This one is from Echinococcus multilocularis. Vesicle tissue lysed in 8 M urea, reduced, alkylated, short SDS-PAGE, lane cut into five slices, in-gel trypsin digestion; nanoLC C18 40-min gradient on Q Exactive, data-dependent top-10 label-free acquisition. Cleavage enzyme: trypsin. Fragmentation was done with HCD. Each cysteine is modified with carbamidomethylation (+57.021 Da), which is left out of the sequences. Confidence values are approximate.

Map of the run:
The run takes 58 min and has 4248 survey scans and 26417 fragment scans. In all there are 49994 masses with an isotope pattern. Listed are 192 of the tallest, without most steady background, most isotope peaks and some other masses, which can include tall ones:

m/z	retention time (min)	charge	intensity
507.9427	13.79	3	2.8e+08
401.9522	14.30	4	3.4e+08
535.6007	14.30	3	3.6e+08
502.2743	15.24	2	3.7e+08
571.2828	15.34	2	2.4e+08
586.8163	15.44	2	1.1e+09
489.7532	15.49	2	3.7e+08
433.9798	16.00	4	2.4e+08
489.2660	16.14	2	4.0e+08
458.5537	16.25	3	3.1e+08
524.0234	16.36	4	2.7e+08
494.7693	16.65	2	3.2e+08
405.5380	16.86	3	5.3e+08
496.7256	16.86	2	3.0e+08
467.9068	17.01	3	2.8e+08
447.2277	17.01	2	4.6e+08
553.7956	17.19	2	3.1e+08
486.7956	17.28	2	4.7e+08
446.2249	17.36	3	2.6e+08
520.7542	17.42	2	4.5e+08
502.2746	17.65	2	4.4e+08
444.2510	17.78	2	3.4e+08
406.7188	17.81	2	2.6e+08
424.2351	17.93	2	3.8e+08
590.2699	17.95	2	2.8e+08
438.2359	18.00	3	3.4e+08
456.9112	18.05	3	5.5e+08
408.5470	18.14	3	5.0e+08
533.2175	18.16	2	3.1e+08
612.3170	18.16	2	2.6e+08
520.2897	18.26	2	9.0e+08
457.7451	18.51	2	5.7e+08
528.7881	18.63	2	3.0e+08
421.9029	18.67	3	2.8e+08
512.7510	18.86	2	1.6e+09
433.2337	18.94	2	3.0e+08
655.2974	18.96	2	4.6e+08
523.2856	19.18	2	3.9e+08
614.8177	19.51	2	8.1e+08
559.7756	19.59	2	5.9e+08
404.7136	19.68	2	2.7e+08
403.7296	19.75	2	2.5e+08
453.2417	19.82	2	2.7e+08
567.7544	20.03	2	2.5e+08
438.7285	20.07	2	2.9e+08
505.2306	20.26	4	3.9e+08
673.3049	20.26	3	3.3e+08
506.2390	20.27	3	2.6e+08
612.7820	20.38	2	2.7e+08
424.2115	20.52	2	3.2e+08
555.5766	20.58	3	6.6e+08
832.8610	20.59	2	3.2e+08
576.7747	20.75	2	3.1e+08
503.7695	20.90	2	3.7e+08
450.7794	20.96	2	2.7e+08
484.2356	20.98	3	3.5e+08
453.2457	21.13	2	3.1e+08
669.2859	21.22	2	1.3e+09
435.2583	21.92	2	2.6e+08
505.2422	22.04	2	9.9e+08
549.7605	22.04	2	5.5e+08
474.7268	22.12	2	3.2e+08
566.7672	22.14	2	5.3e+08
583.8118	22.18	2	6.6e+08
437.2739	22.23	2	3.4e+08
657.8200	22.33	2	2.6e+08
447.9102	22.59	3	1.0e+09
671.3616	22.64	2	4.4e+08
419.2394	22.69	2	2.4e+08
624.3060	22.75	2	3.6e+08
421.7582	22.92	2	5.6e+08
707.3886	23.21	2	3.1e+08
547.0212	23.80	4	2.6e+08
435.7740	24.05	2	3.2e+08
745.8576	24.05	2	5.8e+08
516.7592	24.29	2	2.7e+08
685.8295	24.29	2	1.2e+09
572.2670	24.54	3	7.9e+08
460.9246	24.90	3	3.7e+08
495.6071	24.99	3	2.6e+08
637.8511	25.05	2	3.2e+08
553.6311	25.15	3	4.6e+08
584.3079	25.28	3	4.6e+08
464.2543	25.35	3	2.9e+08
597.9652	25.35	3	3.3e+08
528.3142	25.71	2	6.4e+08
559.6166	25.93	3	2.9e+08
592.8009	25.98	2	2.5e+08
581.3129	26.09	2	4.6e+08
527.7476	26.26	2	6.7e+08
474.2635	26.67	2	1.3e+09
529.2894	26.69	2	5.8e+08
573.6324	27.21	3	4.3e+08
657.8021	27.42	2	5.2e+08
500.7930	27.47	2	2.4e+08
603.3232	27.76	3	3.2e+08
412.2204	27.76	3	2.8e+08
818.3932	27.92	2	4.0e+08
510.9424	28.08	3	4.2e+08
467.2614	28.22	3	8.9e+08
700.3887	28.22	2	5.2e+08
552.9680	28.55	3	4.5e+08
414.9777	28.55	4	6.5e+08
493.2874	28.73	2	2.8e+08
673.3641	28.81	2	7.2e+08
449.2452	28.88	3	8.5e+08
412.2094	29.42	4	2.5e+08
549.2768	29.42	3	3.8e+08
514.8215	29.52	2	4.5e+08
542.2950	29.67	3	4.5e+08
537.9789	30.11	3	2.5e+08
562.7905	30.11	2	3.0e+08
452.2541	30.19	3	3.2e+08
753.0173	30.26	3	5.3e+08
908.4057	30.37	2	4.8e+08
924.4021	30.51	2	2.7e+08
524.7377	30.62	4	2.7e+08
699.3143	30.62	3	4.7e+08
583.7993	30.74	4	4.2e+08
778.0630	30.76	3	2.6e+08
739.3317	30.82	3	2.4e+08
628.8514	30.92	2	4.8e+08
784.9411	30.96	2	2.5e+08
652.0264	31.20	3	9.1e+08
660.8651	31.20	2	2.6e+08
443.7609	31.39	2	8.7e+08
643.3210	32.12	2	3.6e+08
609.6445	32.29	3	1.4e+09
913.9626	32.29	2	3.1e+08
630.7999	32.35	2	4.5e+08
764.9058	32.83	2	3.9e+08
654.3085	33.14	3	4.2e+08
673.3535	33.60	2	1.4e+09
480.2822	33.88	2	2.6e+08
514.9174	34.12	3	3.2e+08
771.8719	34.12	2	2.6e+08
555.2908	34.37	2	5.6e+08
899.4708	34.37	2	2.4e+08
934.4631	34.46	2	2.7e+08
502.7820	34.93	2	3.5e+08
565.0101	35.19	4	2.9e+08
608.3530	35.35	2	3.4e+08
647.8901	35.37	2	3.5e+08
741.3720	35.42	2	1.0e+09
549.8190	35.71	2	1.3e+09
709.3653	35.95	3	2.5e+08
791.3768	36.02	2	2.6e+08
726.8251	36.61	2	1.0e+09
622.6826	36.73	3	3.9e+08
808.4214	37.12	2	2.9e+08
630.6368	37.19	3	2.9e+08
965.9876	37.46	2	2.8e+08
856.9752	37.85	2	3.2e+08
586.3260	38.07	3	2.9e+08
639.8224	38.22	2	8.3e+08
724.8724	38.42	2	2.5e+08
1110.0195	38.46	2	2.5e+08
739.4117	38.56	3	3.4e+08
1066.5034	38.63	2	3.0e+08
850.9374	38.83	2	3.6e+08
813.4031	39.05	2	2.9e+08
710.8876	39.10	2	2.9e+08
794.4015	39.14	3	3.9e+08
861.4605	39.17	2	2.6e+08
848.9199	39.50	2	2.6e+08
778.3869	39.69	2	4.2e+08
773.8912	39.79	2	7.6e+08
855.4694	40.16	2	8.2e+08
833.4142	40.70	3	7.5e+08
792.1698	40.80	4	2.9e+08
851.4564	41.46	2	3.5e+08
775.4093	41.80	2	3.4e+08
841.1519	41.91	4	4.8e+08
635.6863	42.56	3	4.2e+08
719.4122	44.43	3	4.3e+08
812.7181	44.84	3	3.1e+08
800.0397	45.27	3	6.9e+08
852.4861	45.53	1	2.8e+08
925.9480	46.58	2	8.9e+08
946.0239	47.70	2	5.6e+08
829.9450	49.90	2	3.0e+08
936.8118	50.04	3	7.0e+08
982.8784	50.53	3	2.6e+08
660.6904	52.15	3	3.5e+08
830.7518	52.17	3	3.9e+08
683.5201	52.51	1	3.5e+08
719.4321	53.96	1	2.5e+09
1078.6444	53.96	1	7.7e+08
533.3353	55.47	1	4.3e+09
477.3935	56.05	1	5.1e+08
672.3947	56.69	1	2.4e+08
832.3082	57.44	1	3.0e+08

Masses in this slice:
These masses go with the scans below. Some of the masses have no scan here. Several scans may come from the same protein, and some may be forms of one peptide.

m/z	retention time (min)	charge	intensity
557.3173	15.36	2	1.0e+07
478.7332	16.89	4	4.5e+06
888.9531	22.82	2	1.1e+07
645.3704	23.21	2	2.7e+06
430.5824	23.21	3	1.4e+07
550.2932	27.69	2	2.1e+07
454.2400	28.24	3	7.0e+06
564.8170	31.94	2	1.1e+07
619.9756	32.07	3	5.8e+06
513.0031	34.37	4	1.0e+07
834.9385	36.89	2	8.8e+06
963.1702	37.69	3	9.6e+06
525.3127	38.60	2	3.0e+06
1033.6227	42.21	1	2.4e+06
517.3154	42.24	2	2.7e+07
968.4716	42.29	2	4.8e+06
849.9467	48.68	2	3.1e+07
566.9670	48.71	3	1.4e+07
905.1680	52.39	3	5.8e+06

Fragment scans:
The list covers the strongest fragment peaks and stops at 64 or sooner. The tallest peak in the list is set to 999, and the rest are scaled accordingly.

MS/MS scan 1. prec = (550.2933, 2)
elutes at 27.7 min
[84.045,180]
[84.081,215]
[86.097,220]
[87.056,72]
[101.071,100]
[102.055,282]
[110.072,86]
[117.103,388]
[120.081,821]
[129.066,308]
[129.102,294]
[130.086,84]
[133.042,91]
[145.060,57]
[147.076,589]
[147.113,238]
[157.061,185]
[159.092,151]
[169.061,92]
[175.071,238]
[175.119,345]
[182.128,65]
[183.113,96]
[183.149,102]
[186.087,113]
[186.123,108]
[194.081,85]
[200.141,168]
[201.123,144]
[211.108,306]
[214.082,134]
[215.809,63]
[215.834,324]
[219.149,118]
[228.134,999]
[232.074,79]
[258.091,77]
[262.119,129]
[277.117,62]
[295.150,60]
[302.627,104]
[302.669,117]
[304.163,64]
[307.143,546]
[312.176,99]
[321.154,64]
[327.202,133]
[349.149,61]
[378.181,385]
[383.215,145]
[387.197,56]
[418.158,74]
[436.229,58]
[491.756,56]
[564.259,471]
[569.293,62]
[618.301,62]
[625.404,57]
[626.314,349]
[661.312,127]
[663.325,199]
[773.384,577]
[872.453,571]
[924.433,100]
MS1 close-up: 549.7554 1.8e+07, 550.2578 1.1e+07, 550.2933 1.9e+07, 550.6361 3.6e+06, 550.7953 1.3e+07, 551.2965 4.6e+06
Candidate peptides:
1) VQVFGWAHR	confident, 99%
Protein: Asparagine--tRNA ligase, cytoplasmic (EmuJ_000348300, A0A068Y2U0)
Assignments: b(2) (228.134); immonium F (120.081); y(6) (773.384); y(7) (872.453); y(5) (626.314); y(1) (175.119); b(2)-NH3 (211.108); immonium Q-NH3 (84.045); a(2) (200.141); immonium W (159.092); y(3) (383.215); b(3) (327.202); immonium Q (101.071); y(2) (312.176); immonium H (110.072); int(VFG) (304.163); y(4) (569.293); y(2)-NH3 (295.150); y(6)++ (387.197)
Further peaks fit a co-eluting peptide: SSGGFVWACK, 2+, precursor 549.76. Ions: y(1) (147.113); b(2) (175.071); y(2) (307.143); y(3) (378.181); y(4) (564.259); y(5) (663.325); y(8) (924.433)

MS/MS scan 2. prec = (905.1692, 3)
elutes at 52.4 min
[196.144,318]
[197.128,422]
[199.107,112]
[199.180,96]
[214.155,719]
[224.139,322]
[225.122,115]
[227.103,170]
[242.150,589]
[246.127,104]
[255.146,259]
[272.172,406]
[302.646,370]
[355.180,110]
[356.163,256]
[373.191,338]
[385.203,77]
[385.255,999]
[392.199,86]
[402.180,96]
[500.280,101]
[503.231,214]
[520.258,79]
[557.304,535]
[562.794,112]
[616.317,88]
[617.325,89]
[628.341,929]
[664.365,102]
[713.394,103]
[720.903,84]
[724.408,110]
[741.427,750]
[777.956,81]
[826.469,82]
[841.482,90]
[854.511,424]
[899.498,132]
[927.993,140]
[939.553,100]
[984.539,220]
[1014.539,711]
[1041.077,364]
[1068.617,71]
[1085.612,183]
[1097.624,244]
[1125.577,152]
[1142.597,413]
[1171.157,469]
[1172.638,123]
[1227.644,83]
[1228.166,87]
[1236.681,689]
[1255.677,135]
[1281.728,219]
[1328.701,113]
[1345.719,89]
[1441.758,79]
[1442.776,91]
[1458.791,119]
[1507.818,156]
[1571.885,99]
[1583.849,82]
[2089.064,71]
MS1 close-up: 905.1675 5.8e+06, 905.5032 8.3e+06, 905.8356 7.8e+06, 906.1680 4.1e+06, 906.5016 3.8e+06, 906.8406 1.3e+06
Candidate peptides:
1) QLMFIILRDGTGLLQCLLAGDLPR	confident, 99%
Protein: Asparagine--tRNA ligase, cytoplasmic (EmuJ_000348300, A0A068Y2U0)
Assignments: y(3) (385.255); y(6) (628.341); y(7) (741.427); a(2) (214.155); y(9) (1014.539); y(22)++ (1236.681); b(2) (242.150); y(5) (557.304); y(21)++ (1171.157); y(8) (854.511); y(10) (1142.597); y(2) (272.172); y(19)++ (1041.077); b(3) (373.191); b(2)-H2O (224.139); y(2)-NH3 (255.146); b(3)-NH3 (356.163); y(20)++ (1097.624); y(18)++ (984.539); b(4)-NH3 (503.231); y(10)-NH3 (1125.577); y(17)++ (927.993); y(11) (1255.677); p-NH3+++ (899.498); b(2)-NH3 (225.122); b(12)-NH3 (1328.701); y(10)-H2O++ (562.794); y(7)-NH3 (724.408); b(3)-H2O (355.180); y(13)++ (713.394); b(12)-H2O++ (664.365); y(4) (500.280); b(14) (1571.885); int(LQC) (402.180); b(15)-H2O++ (841.482); b(12) (1345.719); b(5)-NH3 (616.317); y(22)-NH3++ (1228.166); int(LMF) (392.199); b(13)-H2O++ (720.903); y(15) (1583.849); b(4) (520.258)

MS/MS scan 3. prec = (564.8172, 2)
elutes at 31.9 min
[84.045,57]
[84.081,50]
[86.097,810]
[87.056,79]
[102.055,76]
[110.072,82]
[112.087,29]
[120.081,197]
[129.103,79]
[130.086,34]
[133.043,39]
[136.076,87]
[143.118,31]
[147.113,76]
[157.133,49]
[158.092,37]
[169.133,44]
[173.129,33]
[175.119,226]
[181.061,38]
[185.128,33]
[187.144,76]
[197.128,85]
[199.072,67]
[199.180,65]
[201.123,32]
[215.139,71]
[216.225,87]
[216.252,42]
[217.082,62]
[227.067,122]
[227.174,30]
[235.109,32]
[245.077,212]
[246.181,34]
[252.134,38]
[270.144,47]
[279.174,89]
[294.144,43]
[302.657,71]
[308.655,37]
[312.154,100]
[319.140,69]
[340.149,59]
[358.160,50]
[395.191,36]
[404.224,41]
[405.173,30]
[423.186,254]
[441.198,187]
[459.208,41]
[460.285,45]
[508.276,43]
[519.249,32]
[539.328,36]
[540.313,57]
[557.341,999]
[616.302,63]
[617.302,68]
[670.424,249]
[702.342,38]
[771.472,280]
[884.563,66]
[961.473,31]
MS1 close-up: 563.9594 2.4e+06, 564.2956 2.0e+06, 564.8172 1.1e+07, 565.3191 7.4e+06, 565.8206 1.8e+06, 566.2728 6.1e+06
Candidate peptides:
1) EDLTLPTAIR	confident, 99%
Protein: Asparagine--tRNA ligase, cytoplasmic (EmuJ_000348300, A0A068Y2U0)
Assignments: y(5) (557.341); immonium L/I (86.097); y(7) (771.472); y(6) (670.424); y(1) (175.119); b(2) (245.077); b(4)-H2O (441.198); b(2)-H2O (227.067); y(5)++ (279.174); int(LT-H2O) (197.128); int(LT-CO) (187.144); a(1) (102.055); int(LT) (215.139); y(8) (884.563); a(2) (217.082); b(3)-H2O (340.149); immonium E-H2O (84.045); y(5)-NH3 (540.313); b(3) (358.160); int(AI-CO) (157.133); int(PTA) (270.144); y(4) (460.285); b(4) (459.208); int(PTA-H2O) (252.134); y(1)-NH3 (158.092); y(5)-H2O (539.328); int(AI) (185.128); immonium R-NH3 (112.087)

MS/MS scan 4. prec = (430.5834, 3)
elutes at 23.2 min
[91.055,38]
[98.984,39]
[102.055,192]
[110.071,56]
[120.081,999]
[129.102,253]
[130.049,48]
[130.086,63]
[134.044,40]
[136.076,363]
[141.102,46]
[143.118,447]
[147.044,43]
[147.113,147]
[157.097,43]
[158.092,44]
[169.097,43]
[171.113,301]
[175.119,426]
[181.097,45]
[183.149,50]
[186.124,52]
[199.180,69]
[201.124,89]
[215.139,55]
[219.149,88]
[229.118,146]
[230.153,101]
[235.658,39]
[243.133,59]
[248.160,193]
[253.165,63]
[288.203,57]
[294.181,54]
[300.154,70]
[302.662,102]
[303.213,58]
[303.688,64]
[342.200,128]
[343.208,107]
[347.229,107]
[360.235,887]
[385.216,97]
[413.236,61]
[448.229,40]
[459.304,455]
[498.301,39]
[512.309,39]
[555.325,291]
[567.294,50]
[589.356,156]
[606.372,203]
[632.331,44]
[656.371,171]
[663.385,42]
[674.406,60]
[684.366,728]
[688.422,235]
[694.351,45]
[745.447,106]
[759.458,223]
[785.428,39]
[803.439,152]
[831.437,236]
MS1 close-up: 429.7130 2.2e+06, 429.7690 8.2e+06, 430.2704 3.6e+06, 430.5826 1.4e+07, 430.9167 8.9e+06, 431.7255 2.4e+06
Candidate peptides:
1) IRDLGEFVGKR	confident, 99%
Protein: Asparagine--tRNA ligase, cytoplasmic (EmuJ_000348300, A0A068Y2U0)
Assignments: immonium F (120.081); y(3) (360.235); b(6) (684.366); y(4) (459.304); y(1) (175.119); b(5) (555.325); int(VG-CO) (129.102); b(7) (831.437); y(5) (606.372); immonium E (102.055); a(6) (656.371); a(7) (803.439); int(DL) (229.118); y(3)-NH3 (343.208); y(4)++ (230.153); b(3) (385.216); int(DL-CO) (201.124); int(LGE) (300.154); y(5)++ (303.688); b(2)-NH3 (253.165); y(2) (303.213); int(GK) (186.124); y(1)-NH3 (158.092); int(VG) (157.097); b(4) (498.301)
Further peaks fit a co-eluting peptide: VAVELVTK, 2+, precursor 429.77. Ions: y(1) (147.113); b(2) (171.113); y(2) (248.160); y(3) (347.229); b(5) (512.309); y(5) (589.356); y(6) (688.422); y(7) (759.458)

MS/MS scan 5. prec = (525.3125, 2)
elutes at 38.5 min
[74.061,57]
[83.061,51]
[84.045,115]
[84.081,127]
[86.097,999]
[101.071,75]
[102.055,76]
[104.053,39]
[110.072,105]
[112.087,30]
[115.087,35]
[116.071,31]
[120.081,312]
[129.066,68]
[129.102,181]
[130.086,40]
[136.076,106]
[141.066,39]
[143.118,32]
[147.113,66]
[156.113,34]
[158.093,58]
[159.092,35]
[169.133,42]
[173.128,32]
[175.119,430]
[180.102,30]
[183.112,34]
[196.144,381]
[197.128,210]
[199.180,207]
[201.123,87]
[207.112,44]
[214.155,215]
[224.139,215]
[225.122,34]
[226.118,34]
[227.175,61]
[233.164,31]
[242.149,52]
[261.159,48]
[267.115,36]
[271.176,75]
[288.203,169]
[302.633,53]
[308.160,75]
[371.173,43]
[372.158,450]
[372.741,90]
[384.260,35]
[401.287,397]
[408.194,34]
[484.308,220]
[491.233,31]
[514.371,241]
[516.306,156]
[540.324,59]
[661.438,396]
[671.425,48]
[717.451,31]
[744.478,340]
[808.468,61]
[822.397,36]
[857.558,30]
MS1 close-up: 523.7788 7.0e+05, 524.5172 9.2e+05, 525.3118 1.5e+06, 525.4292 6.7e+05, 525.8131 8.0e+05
Candidate peptides:
1) QLM[+15.9949]FIILR	confident, 99%
Protein: Asparagine--tRNA ligase, cytoplasmic (EmuJ_000348300, A0A068Y2U0)
Assignments: immonium L/I (86.097); b(3)-NH3 (372.158); y(1) (175.119); y(3) (401.287); y(5) (661.438); y(6)-CH4SO (744.478); immonium F (120.081); y(4) (514.371); a(2) (214.155); b(2)-H2O (224.139); int(II-CO) (199.180); y(2) (288.203); p-H2O++ (516.306); immonium Q-NH3 (84.045); y(2)-NH3 (271.176); a(1) (101.071); y(6) (808.468); int(II) (227.175); y(1)-NH3 (158.093); b(2) (242.149); int(FI) (261.159); b(3)-H2O (371.173); immonium M (104.053); y(3)-NH3 (384.260); b(2)-NH3 (225.122); int(LM[+15.9949]F) (408.194); int(FI-CO) (233.164); immonium R-NH3 (112.087); y(7)-CH4SO (857.558)

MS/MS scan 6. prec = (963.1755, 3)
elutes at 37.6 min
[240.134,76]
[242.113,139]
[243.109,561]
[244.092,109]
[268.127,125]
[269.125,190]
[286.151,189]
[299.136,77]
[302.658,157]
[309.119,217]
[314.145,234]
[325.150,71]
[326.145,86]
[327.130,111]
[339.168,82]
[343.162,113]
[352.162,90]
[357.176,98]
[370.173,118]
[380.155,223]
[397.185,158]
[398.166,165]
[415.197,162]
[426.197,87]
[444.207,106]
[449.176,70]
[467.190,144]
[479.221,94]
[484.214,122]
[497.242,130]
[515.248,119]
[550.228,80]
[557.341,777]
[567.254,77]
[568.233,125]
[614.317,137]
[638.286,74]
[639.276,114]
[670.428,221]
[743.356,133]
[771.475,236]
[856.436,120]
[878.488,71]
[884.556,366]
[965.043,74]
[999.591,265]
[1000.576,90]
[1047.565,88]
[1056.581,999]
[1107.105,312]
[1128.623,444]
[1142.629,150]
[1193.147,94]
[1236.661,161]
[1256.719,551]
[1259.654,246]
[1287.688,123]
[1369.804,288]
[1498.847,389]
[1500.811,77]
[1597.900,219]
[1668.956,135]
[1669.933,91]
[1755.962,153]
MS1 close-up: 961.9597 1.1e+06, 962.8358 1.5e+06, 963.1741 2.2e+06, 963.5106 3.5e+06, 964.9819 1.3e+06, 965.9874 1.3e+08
Candidate peptides:
1) AGNATSTATPSTASAVEIKEDLTLPTAIR isolated at M+1	confident, 99%
Protein: Asparagine--tRNA ligase, cytoplasmic (EmuJ_000348300, A0A068Y2U0)
Assignments: y(20)++ (1056.581); y(5) (557.341); b(3) (243.109); y(11) (1256.719); y(10) (1128.623); y(13) (1498.847); y(8) (884.556); y(21)++ (1107.105); y(12) (1369.804); y(9) (999.591); y(7) (771.475); b(4) (314.145); y(6) (670.428); y(14) (1597.900); a(4) (286.151); b(5)-NH3 (398.166); b(5) (415.197); y(24)++ (1236.661); b(5)-H2O (397.185); y(16) (1755.962); y(22)++ (1142.629); y(15) (1668.956); b(6)-H2O (484.214); int(PSTASA) (515.248); int(PSTAS) (444.207); int(ATPS) (357.176); y(23)++ (1193.147); y(20)-H2O++ (1047.565); y(16)++ (878.488)

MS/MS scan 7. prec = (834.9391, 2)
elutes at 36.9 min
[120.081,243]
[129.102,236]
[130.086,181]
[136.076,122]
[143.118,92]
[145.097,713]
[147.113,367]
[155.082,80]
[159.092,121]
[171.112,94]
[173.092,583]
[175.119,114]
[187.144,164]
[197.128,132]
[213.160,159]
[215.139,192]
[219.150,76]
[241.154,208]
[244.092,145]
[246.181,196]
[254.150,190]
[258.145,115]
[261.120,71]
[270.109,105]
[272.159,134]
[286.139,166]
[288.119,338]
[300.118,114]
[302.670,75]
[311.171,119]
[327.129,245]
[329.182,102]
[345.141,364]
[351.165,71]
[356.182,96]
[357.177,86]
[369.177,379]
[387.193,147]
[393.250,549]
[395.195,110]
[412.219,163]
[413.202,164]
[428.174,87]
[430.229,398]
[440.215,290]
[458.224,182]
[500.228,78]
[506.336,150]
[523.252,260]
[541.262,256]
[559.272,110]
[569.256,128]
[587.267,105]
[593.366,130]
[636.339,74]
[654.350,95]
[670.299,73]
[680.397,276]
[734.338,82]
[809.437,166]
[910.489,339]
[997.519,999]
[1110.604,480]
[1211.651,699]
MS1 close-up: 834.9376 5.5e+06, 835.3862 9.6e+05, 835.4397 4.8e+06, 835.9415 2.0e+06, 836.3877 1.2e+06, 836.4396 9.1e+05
Candidate peptides:
1) TADGLTLSTESSIFVK	confident, 99%
Protein: Asparagine--tRNA ligase, cytoplasmic (EmuJ_000348300, A0A068Y2U0)
Assignments: y(9) (997.519); a(2) (145.097); y(11) (1211.651); b(2) (173.092); y(3) (393.250); y(10) (1110.604); a(5) (430.229); y(1) (147.113); b(4) (345.141); y(8) (910.489); b(3) (288.119); b(5)-H2O (440.215); y(6) (680.397); b(6)-H2O (541.262); b(4)-H2O (327.129); immonium F (120.081); y(1)-H2O (129.102); y(2) (246.181); int(LT) (215.139); int(GLT-H2O) (254.150); b(5) (458.224); y(1)-NH3 (130.086); int(DGL) (286.139); y(7) (809.437); int(LT-CO) (187.144); y(4) (506.336); int(ADG) (244.092); int(GLT) (272.159); int(LT-H2O) (197.128); y(5) (593.366); b(6) (559.272); b(3)-H2O (270.109); b(7)-H2O (654.350); int(GL) (171.112); int(GL-CO) (143.118); int(ADGL) (357.177); b(2)-H2O (155.082)

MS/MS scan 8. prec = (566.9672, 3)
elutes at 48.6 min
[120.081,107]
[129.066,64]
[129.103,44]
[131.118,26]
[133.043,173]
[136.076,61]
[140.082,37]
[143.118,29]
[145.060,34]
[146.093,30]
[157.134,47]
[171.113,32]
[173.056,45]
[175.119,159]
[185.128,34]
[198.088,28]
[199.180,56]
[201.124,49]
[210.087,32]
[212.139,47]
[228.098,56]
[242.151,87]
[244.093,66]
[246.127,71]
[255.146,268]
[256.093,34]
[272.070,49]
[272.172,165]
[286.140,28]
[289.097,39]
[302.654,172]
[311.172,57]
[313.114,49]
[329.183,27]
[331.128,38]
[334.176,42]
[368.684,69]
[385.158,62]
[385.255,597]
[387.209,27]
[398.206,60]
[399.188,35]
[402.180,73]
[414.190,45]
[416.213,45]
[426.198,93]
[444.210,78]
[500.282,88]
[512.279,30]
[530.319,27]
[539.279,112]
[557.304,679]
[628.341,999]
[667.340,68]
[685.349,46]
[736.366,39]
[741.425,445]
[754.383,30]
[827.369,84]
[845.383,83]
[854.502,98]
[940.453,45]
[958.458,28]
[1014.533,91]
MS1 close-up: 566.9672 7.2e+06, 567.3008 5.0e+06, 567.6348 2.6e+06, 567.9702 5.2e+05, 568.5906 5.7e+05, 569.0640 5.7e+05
Against scan 2, this peptide measures about 1014.61 Da lighter. Recurring here: that scan's y(2), y(3), y(4), y(6), y(7), y(8) and y(9).
Candidate peptides:
1) DGTGLLQCLLAGDLPR	confident, 99%
Protein: Asparagine--tRNA ligase, cytoplasmic (EmuJ_000348300, A0A068Y2U0)
Assignments: y(6) (628.341); y(3) (385.255); y(7) (741.425); y(2)-NH3 (255.146); immonium C(cam) (133.043); y(2) (272.172); y(1) (175.119); b(6)-H2O (539.279); y(8) (854.502); b(5)-H2O (426.198); y(9) (1014.533); y(4) (500.282); int(LQ) (242.151); b(8)-H2O (827.369); b(8) (845.383); b(5) (444.210); int(LQC) (402.180); b(7)-H2O (667.340); int(AGD) (244.093); int(AG) (129.066); b(4)-H2O (313.114); int(LA-CO) (157.134); b(7) (685.349); b(9)-H2O (940.453); b(2) (173.056); a(5) (416.213); int(QC) (289.097); b(4) (331.128); int(LA) (185.128); a(2) (145.060); b(3)-H2O (256.093); int(GL) (171.113); int(GL-CO) (143.118); b(9) (958.458); int(GDL) (286.140); int(GTGL) (329.183)

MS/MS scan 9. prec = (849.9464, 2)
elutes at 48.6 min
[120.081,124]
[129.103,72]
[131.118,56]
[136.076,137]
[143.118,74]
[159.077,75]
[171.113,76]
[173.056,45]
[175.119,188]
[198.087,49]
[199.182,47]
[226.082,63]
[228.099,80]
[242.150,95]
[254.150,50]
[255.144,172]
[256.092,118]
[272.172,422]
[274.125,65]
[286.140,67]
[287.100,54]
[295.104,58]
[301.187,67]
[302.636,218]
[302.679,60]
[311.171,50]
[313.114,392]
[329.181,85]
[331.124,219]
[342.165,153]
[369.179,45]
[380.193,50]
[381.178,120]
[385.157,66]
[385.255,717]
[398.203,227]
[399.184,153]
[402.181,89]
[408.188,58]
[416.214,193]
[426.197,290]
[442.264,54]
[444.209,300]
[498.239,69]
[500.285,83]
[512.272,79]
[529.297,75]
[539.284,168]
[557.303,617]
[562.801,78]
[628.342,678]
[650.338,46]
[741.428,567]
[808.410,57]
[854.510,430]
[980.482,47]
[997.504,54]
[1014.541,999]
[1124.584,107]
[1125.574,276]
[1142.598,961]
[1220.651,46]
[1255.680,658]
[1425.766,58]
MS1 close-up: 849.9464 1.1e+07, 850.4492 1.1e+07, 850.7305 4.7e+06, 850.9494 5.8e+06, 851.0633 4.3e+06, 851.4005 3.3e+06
Same neutral mass as scan 8, at another charge and at about the same time. Shared peaks include scan 8's y(1), y(2), y(3), y(4), y(6), y(7), y(8) and y(9).
Candidate peptides:
1) DGTGLLQCLLAGDLPR	confident, 99%
Protein: Asparagine--tRNA ligase, cytoplasmic (EmuJ_000348300, A0A068Y2U0)
Assignments: y(9) (1014.541); b(11) (1142.598); y(3) (385.255); y(6) (628.342); y(11) (1255.680); y(7) (741.428); y(8) (854.510); y(2) (272.172); b(4)-H2O (313.114); b(5) (444.209); b(5)-H2O (426.197); b(11)-NH3 (1125.574); b(4) (331.124); a(5) (416.214); y(1) (175.119); y(2)-NH3 (255.144); b(6)-H2O (539.284); b(3)-H2O (256.092); b(11)-H2O (1124.584); int(LQ) (242.150); int(LQC) (402.181); int(GTGL) (329.181); y(4) (500.285); y(10)-H2O++ (562.801); int(GL) (171.113); int(GT) (159.077); int(GL-CO) (143.118); int(GDL) (286.140); y(9)-NH3 (997.504); b(2) (173.056)

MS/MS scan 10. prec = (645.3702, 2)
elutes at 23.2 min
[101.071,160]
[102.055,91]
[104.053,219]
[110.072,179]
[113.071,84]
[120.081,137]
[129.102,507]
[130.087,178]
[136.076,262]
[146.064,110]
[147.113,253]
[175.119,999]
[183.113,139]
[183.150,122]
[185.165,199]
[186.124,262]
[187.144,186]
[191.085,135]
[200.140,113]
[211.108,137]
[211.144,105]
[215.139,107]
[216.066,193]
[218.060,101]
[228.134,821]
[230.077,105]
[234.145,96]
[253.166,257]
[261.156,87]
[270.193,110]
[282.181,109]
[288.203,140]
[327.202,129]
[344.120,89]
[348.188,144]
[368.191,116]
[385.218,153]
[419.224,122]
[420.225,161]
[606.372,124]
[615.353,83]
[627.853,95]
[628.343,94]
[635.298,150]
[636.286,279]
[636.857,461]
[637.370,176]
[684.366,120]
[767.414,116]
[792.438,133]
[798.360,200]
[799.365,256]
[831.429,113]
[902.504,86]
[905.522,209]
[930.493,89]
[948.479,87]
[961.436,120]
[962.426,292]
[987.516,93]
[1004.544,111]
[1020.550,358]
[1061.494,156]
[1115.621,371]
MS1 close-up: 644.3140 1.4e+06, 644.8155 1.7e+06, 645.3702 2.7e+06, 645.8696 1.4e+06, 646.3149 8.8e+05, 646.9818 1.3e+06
The same neutral mass as scan 4, in a different charge state and at about the same time. Recurring here: scan 4's b(3), b(6), b(7), y(1) and y(5).
Candidate peptides:
1) IRDLGEFVGKR	confident, 99%
Protein: Asparagine--tRNA ligase, cytoplasmic (EmuJ_000348300, A0A068Y2U0)
Assignments: y(1) (175.119); p-NH3++ (636.857); b(10) (1115.621); y(9) (1020.550); b(2)-NH3 (253.166); y(8) (905.522); b(3) (385.218); immonium F (120.081); y(7) (792.438); y(5) (606.372); b(6) (684.366); b(3)-NH3 (368.191); b(7) (831.429); b(2) (270.193); b(9) (987.516); immonium E (102.055); b(8) (930.493); a(8) (902.504)
Further peaks fit a co-eluting peptide: INVYYSEASGGK, 2+, precursor 644.31. Ions: y(1) (147.113); b(2) (228.134); y(3) (261.156); b(3) (327.202); y(4) (348.188); y(5) (419.224); y(7) (635.298); y(8) (798.360)

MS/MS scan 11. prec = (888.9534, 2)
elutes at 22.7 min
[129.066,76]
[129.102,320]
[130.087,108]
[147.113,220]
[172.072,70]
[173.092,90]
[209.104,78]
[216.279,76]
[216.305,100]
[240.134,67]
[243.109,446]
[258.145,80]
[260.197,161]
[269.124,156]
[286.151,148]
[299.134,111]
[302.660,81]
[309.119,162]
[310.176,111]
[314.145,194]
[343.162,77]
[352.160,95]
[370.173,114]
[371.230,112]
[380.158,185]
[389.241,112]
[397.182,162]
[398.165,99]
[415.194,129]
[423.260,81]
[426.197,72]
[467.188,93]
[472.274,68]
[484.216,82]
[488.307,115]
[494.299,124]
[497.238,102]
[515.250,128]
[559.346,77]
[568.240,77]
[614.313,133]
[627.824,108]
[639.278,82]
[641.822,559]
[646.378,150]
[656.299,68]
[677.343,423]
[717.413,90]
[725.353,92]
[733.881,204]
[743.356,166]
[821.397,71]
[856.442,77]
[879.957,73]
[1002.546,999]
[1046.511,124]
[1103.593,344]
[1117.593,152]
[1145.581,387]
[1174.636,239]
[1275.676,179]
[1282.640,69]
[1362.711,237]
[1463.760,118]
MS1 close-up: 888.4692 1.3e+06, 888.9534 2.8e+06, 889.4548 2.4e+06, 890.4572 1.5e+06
Candidate peptides:
1) AGNATSTATPSTASAVEIK	confident, 99%
Protein: Asparagine--tRNA ligase, cytoplasmic (EmuJ_000348300, A0A068Y2U0)
Assignments: y(10) (1002.546); b(3) (243.109); y(11) (1103.593); y(1)-H2O (129.102); y(12) (1174.636); y(14) (1362.711); y(1) (147.113); b(4) (314.145); y(13) (1275.676); b(5)-H2O (397.182); y(2) (260.197); y(6) (646.378); a(4) (286.151); b(5) (415.194); int(PSTASA) (515.250); y(15) (1463.760); y(4) (488.307); y(3)-H2O (371.230); y(3) (389.241); y(1)-NH3 (130.087); b(5)-NH3 (398.165); y(7) (717.413); int(AT) (173.092); b(6)-H2O (484.216); int(SAV) (258.145); y(5) (559.346); b(2) (129.066); int(GN) (172.072); b(8)-H2O (656.299); int(SAV-H2O) (240.134)

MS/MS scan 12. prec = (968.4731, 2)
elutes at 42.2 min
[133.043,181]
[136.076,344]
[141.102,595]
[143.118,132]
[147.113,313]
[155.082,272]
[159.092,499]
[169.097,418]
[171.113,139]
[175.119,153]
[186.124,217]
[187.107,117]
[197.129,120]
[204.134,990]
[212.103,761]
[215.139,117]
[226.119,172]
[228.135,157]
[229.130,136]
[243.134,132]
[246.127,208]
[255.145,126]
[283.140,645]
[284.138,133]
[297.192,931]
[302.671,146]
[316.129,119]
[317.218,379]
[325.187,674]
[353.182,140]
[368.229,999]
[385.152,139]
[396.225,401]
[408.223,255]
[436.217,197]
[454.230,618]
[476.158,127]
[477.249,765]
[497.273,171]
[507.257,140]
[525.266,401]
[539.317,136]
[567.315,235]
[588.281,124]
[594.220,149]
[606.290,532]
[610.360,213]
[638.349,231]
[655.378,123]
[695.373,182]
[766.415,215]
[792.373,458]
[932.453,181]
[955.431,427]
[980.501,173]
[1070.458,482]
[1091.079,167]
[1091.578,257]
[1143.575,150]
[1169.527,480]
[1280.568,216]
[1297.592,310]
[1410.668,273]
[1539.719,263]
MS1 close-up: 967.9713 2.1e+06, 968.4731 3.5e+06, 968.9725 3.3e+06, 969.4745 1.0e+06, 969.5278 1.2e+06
Candidate peptides:
1) APGGIELQVDYWECIGK isolated at M+1	confident, 99%
Protein: Asparagine--tRNA ligase, cytoplasmic (EmuJ_000348300, A0A068Y2U0)
Assignments: a(5) (368.229); y(2) (204.134); y(4) (477.249); int(PGG) (212.103); int(PGGI) (325.187); b(4) (283.140); int(PGGIE) (454.230); a(2) (141.102); y(5) (606.290); immonium W (159.092); y(8) (1070.458); y(9) (1169.527); y(6) (792.373); y(7) (955.431); b(2) (169.097); b(5) (396.225); b(6) (525.266); y(3) (317.218); immonium Y (136.076); y(1) (147.113); y(10) (1297.592); y(11) (1410.668); int(PG) (155.082); y(12) (1539.719); int(PGGIEL) (567.315); b(7) (638.349); y(2)-H2O (186.124); y(10)-NH3 (1280.568); b(8) (766.415); a(7) (610.360); immonium C(cam) (133.043); y(16)++ (932.453); b(10) (980.501); b(3) (226.119); a(6) (497.273); int(QV) (228.135); b(11) (1143.575); int(DYWE) (594.220); b(6)-H2O (507.257); int(GI) (171.113); int(GI-CO) (143.118); int(IE) (243.134); int(WEC) (476.158); a(4) (255.145); y(5)-H2O (588.281); int(WE) (316.129); y(2)-NH3 (187.107); int(IE-CO) (215.139)

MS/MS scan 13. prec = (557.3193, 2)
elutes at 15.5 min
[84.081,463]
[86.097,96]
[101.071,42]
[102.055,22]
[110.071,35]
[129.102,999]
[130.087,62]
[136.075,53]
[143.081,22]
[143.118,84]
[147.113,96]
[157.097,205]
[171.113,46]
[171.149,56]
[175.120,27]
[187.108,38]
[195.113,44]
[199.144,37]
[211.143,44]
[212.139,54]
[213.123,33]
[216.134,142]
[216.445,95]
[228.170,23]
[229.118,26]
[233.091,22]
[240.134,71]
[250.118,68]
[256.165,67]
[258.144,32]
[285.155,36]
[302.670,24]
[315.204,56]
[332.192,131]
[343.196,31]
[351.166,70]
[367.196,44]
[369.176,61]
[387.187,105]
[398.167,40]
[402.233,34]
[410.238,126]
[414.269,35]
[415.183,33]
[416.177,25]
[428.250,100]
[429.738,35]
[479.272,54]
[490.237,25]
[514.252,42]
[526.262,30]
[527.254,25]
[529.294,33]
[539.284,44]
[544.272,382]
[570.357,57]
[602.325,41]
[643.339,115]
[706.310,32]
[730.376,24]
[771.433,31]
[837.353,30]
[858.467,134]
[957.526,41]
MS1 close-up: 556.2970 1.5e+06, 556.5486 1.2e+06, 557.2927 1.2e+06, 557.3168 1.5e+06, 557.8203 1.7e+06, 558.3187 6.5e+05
Candidate peptides:
1) GVVSKVPDGQK	confident, 99%
Protein: Asparagine--tRNA ligase, cytoplasmic (EmuJ_000348300, A0A068Y2U0)
Assignments: a(2) (129.102); immonium K-NH3 (84.081); y(5) (544.272); b(2) (157.097); int(SK) (216.134); y(8) (858.467); y(3) (332.192); y(6) (643.339); y(1) (147.113); b(3) (256.165); y(1)-NH3 (130.087); int(VPDG) (369.176); b(6) (570.357); a(4) (315.204); int(VV-CO) (171.149); y(9)++ (479.272); immonium Q (101.071); y(9) (957.526); int(PDGQ) (398.167); int(VS) (187.108); int(VV) (199.144); int(VVSK) (414.269); y(8)++ (429.738); y(2)-NH3 (258.144); y(7) (771.433); b(4) (343.196); y(5)-H2O (526.262); a(3) (228.170)

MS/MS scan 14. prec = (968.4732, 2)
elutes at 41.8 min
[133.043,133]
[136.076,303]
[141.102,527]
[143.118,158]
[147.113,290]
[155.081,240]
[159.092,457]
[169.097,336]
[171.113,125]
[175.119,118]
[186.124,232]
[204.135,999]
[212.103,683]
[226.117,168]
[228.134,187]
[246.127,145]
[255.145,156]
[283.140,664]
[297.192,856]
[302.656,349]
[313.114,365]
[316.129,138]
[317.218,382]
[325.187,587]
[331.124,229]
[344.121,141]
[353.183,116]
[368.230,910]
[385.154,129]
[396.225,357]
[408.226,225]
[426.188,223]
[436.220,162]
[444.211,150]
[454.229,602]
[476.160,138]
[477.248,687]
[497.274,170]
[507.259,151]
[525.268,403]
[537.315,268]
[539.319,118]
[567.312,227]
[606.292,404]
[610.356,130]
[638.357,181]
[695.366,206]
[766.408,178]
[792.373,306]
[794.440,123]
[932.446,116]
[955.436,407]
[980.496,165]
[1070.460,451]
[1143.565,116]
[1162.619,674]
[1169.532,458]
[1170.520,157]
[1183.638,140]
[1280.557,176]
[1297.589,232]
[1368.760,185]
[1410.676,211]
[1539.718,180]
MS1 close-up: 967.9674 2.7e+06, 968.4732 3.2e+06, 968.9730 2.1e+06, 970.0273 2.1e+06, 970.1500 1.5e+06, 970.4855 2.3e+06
Candidate peptides:
1) APGGIELQVDYWECIGK isolated at M+1	confident, 99%
Protein: Asparagine--tRNA ligase, cytoplasmic (EmuJ_000348300, A0A068Y2U0)
Assignments: y(2) (204.135); a(5) (368.230); y(4) (477.248); int(PGG) (212.103); b(4) (283.140); int(PGGIE) (454.229); int(PGGI) (325.187); a(2) (141.102); y(9) (1169.532); immonium W (159.092); y(8) (1070.460); y(7) (955.436); y(5) (606.292); b(6) (525.268); y(3) (317.218); b(5) (396.225); b(2) (169.097); y(6) (792.373); immonium Y (136.076); y(1) (147.113); int(PG) (155.081); y(10) (1297.589); y(2)-H2O (186.124); int(PGGIEL) (567.312); y(11) (1410.676); int(QV) (228.134); b(7) (638.357); y(12) (1539.718); b(8) (766.408); y(10)-NH3 (1280.557); a(6) (497.274); b(3) (226.117); b(10) (980.496); int(GI-CO) (143.118); a(4) (255.145); b(6)-H2O (507.259); int(WE) (316.129); int(WEC) (476.160); immonium C(cam) (133.043); a(7) (610.356); int(GI) (171.113); y(16)++ (932.446); b(11) (1143.565)

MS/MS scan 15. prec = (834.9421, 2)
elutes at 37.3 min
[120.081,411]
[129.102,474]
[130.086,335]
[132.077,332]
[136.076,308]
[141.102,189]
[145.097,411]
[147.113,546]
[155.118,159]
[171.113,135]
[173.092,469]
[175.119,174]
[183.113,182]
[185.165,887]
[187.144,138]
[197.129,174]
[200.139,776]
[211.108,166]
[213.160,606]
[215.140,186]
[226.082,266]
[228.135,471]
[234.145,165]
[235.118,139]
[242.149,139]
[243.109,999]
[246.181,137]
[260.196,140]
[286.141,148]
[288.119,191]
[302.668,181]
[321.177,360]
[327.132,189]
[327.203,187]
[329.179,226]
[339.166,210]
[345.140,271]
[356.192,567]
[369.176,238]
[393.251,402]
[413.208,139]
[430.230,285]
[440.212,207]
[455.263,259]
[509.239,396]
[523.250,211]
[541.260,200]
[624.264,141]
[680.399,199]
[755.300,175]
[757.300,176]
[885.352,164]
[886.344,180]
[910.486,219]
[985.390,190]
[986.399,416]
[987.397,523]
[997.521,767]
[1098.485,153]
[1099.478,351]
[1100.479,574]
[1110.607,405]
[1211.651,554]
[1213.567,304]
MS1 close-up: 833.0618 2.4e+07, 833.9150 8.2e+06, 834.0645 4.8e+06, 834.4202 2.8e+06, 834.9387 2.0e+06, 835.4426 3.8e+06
The same precursor as scan 7 and at about the same time. Shared peaks include scan 7's y(1), y(2), y(3), y(6), y(8), y(9), y(10) and y(11).
Candidate peptides:
1) TADGLTLSTESSIFVK	confident, 99%
Protein: Asparagine--tRNA ligase, cytoplasmic (EmuJ_000348300, A0A068Y2U0)
Assignments: y(9) (997.521); y(11) (1211.651); y(1) (147.113); y(1)-H2O (129.102); b(2) (173.092); a(2) (145.097); immonium F (120.081); y(10) (1110.607); y(3) (393.251); y(1)-NH3 (130.086); b(4) (345.140); y(8) (910.486); b(5)-H2O (440.212); b(6)-H2O (541.260); y(6) (680.399); b(3) (288.119); b(4)-H2O (327.132); int(DGL) (286.141); y(2) (246.181)
Further peaks fit a co-eluting peptide: VINQLLTEMDGMSSK, 2+, precursor 833.41. Ions: b(2) (213.160); y(2) (234.145); y(3) (321.177); b(3) (327.203); b(4) (455.263); y(5) (509.239); y(6) (624.264); y(9) (985.390); y(10) (1098.485)

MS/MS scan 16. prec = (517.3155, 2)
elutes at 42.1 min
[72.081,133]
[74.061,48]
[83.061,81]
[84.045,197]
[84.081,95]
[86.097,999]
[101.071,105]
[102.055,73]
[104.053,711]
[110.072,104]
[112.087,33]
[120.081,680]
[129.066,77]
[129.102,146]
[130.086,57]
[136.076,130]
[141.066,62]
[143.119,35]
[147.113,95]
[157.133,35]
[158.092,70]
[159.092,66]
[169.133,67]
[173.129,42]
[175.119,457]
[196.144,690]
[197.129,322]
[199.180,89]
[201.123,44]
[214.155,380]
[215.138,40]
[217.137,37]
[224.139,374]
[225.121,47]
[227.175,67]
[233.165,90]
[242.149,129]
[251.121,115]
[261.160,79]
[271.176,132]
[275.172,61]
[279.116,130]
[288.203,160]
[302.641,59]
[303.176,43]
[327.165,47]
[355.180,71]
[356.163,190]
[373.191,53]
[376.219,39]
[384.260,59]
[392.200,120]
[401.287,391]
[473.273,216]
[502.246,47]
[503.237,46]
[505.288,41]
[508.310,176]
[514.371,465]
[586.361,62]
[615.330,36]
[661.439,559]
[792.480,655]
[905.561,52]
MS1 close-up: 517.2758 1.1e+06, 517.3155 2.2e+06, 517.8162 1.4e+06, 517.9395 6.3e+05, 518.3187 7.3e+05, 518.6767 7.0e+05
Against scan 5, this peptide measures about 15.99 Da lighter. Recurring here: scan 5's b(2), y(1), y(2), y(3), y(4) and y(5). Moved by the same mass: that scan's y(6) to 792.480.
Candidate peptides:
1) QLMFIILR	confident, 99%
Protein: Asparagine--tRNA ligase, cytoplasmic (EmuJ_000348300, A0A068Y2U0)
Assignments: immonium L/I (86.097); immonium M (104.053); immonium F (120.081); y(6) (792.480); y(5) (661.439); y(4) (514.371); y(1) (175.119); y(3) (401.287); a(2) (214.155); b(2)-H2O (224.139); immonium Q-NH3 (84.045); b(3)-NH3 (356.163); p-H2O++ (508.310); y(2) (288.203); y(2)-NH3 (271.176); int(MF) (279.116); b(2) (242.149); int(LMF) (392.200); int(MF-CO) (251.121); a(1) (101.071); int(FI-CO) (233.165); int(II-CO) (199.180); int(FI) (261.160); b(3)-H2O (355.180); y(1)-NH3 (158.092); int(II) (227.175); y(3)-NH3 (384.260); b(3) (373.191); y(7) (905.561); b(4)-H2O (502.246); b(2)-NH3 (225.121); b(4)-NH3 (503.237); int(LMFI) (505.288); b(5)-H2O (615.330); immonium R-NH3 (112.087)

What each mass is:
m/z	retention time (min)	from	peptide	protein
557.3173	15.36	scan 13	GVVSKVPDGQK	Asparagine--tRNA ligase, cytoplasmic (A0A068Y2U0)
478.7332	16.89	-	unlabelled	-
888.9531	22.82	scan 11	AGNATSTATPSTASAVEIK	Asparagine--tRNA ligase, cytoplasmic (A0A068Y2U0)
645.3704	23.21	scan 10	IRDLGEFVGKR	Asparagine--tRNA ligase, cytoplasmic (A0A068Y2U0)
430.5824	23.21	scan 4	IRDLGEFVGKR	Asparagine--tRNA ligase, cytoplasmic (A0A068Y2U0)
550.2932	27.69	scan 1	VQVFGWAHR	Asparagine--tRNA ligase, cytoplasmic (A0A068Y2U0)
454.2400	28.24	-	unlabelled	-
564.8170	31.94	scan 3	EDLTLPTAIR	Asparagine--tRNA ligase, cytoplasmic (A0A068Y2U0)
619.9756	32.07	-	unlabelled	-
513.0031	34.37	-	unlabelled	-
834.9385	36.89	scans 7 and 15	TADGLTLSTESSIFVK	Asparagine--tRNA ligase, cytoplasmic (A0A068Y2U0)
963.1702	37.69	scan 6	AGNATSTATPSTASAVEIKEDLTLPTAIR isolated at M+1	Asparagine--tRNA ligase, cytoplasmic (A0A068Y2U0)
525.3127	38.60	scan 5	QLM[+15.9949]FIILR	Asparagine--tRNA ligase, cytoplasmic (A0A068Y2U0)
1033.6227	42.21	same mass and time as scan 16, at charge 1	QLMFIILR	Asparagine--tRNA ligase, cytoplasmic (A0A068Y2U0)
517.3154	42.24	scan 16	QLMFIILR	Asparagine--tRNA ligase, cytoplasmic (A0A068Y2U0)
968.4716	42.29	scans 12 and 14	APGGIELQVDYWECIGK isolated at M+1	Asparagine--tRNA ligase, cytoplasmic (A0A068Y2U0)
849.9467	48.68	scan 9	DGTGLLQCLLAGDLPR	Asparagine--tRNA ligase, cytoplasmic (A0A068Y2U0)
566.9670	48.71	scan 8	DGTGLLQCLLAGDLPR	Asparagine--tRNA ligase, cytoplasmic (A0A068Y2U0)
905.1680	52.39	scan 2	QLMFIILRDGTGLLQCLLAGDLPR	Asparagine--tRNA ligase, cytoplasmic (A0A068Y2U0)

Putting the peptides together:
- Scans 1, 2, 3, 4, 5, 6, 7, 8, 9, 10, 11, 12, 13, 14, 15 and 16: 11 peptides of Asparagine--tRNA ligase, cytoplasmic (EmuJ_000348300, A0A068Y2U0). These scans cover residues 98-126, 129-148 and 155-222 of its 559 residues.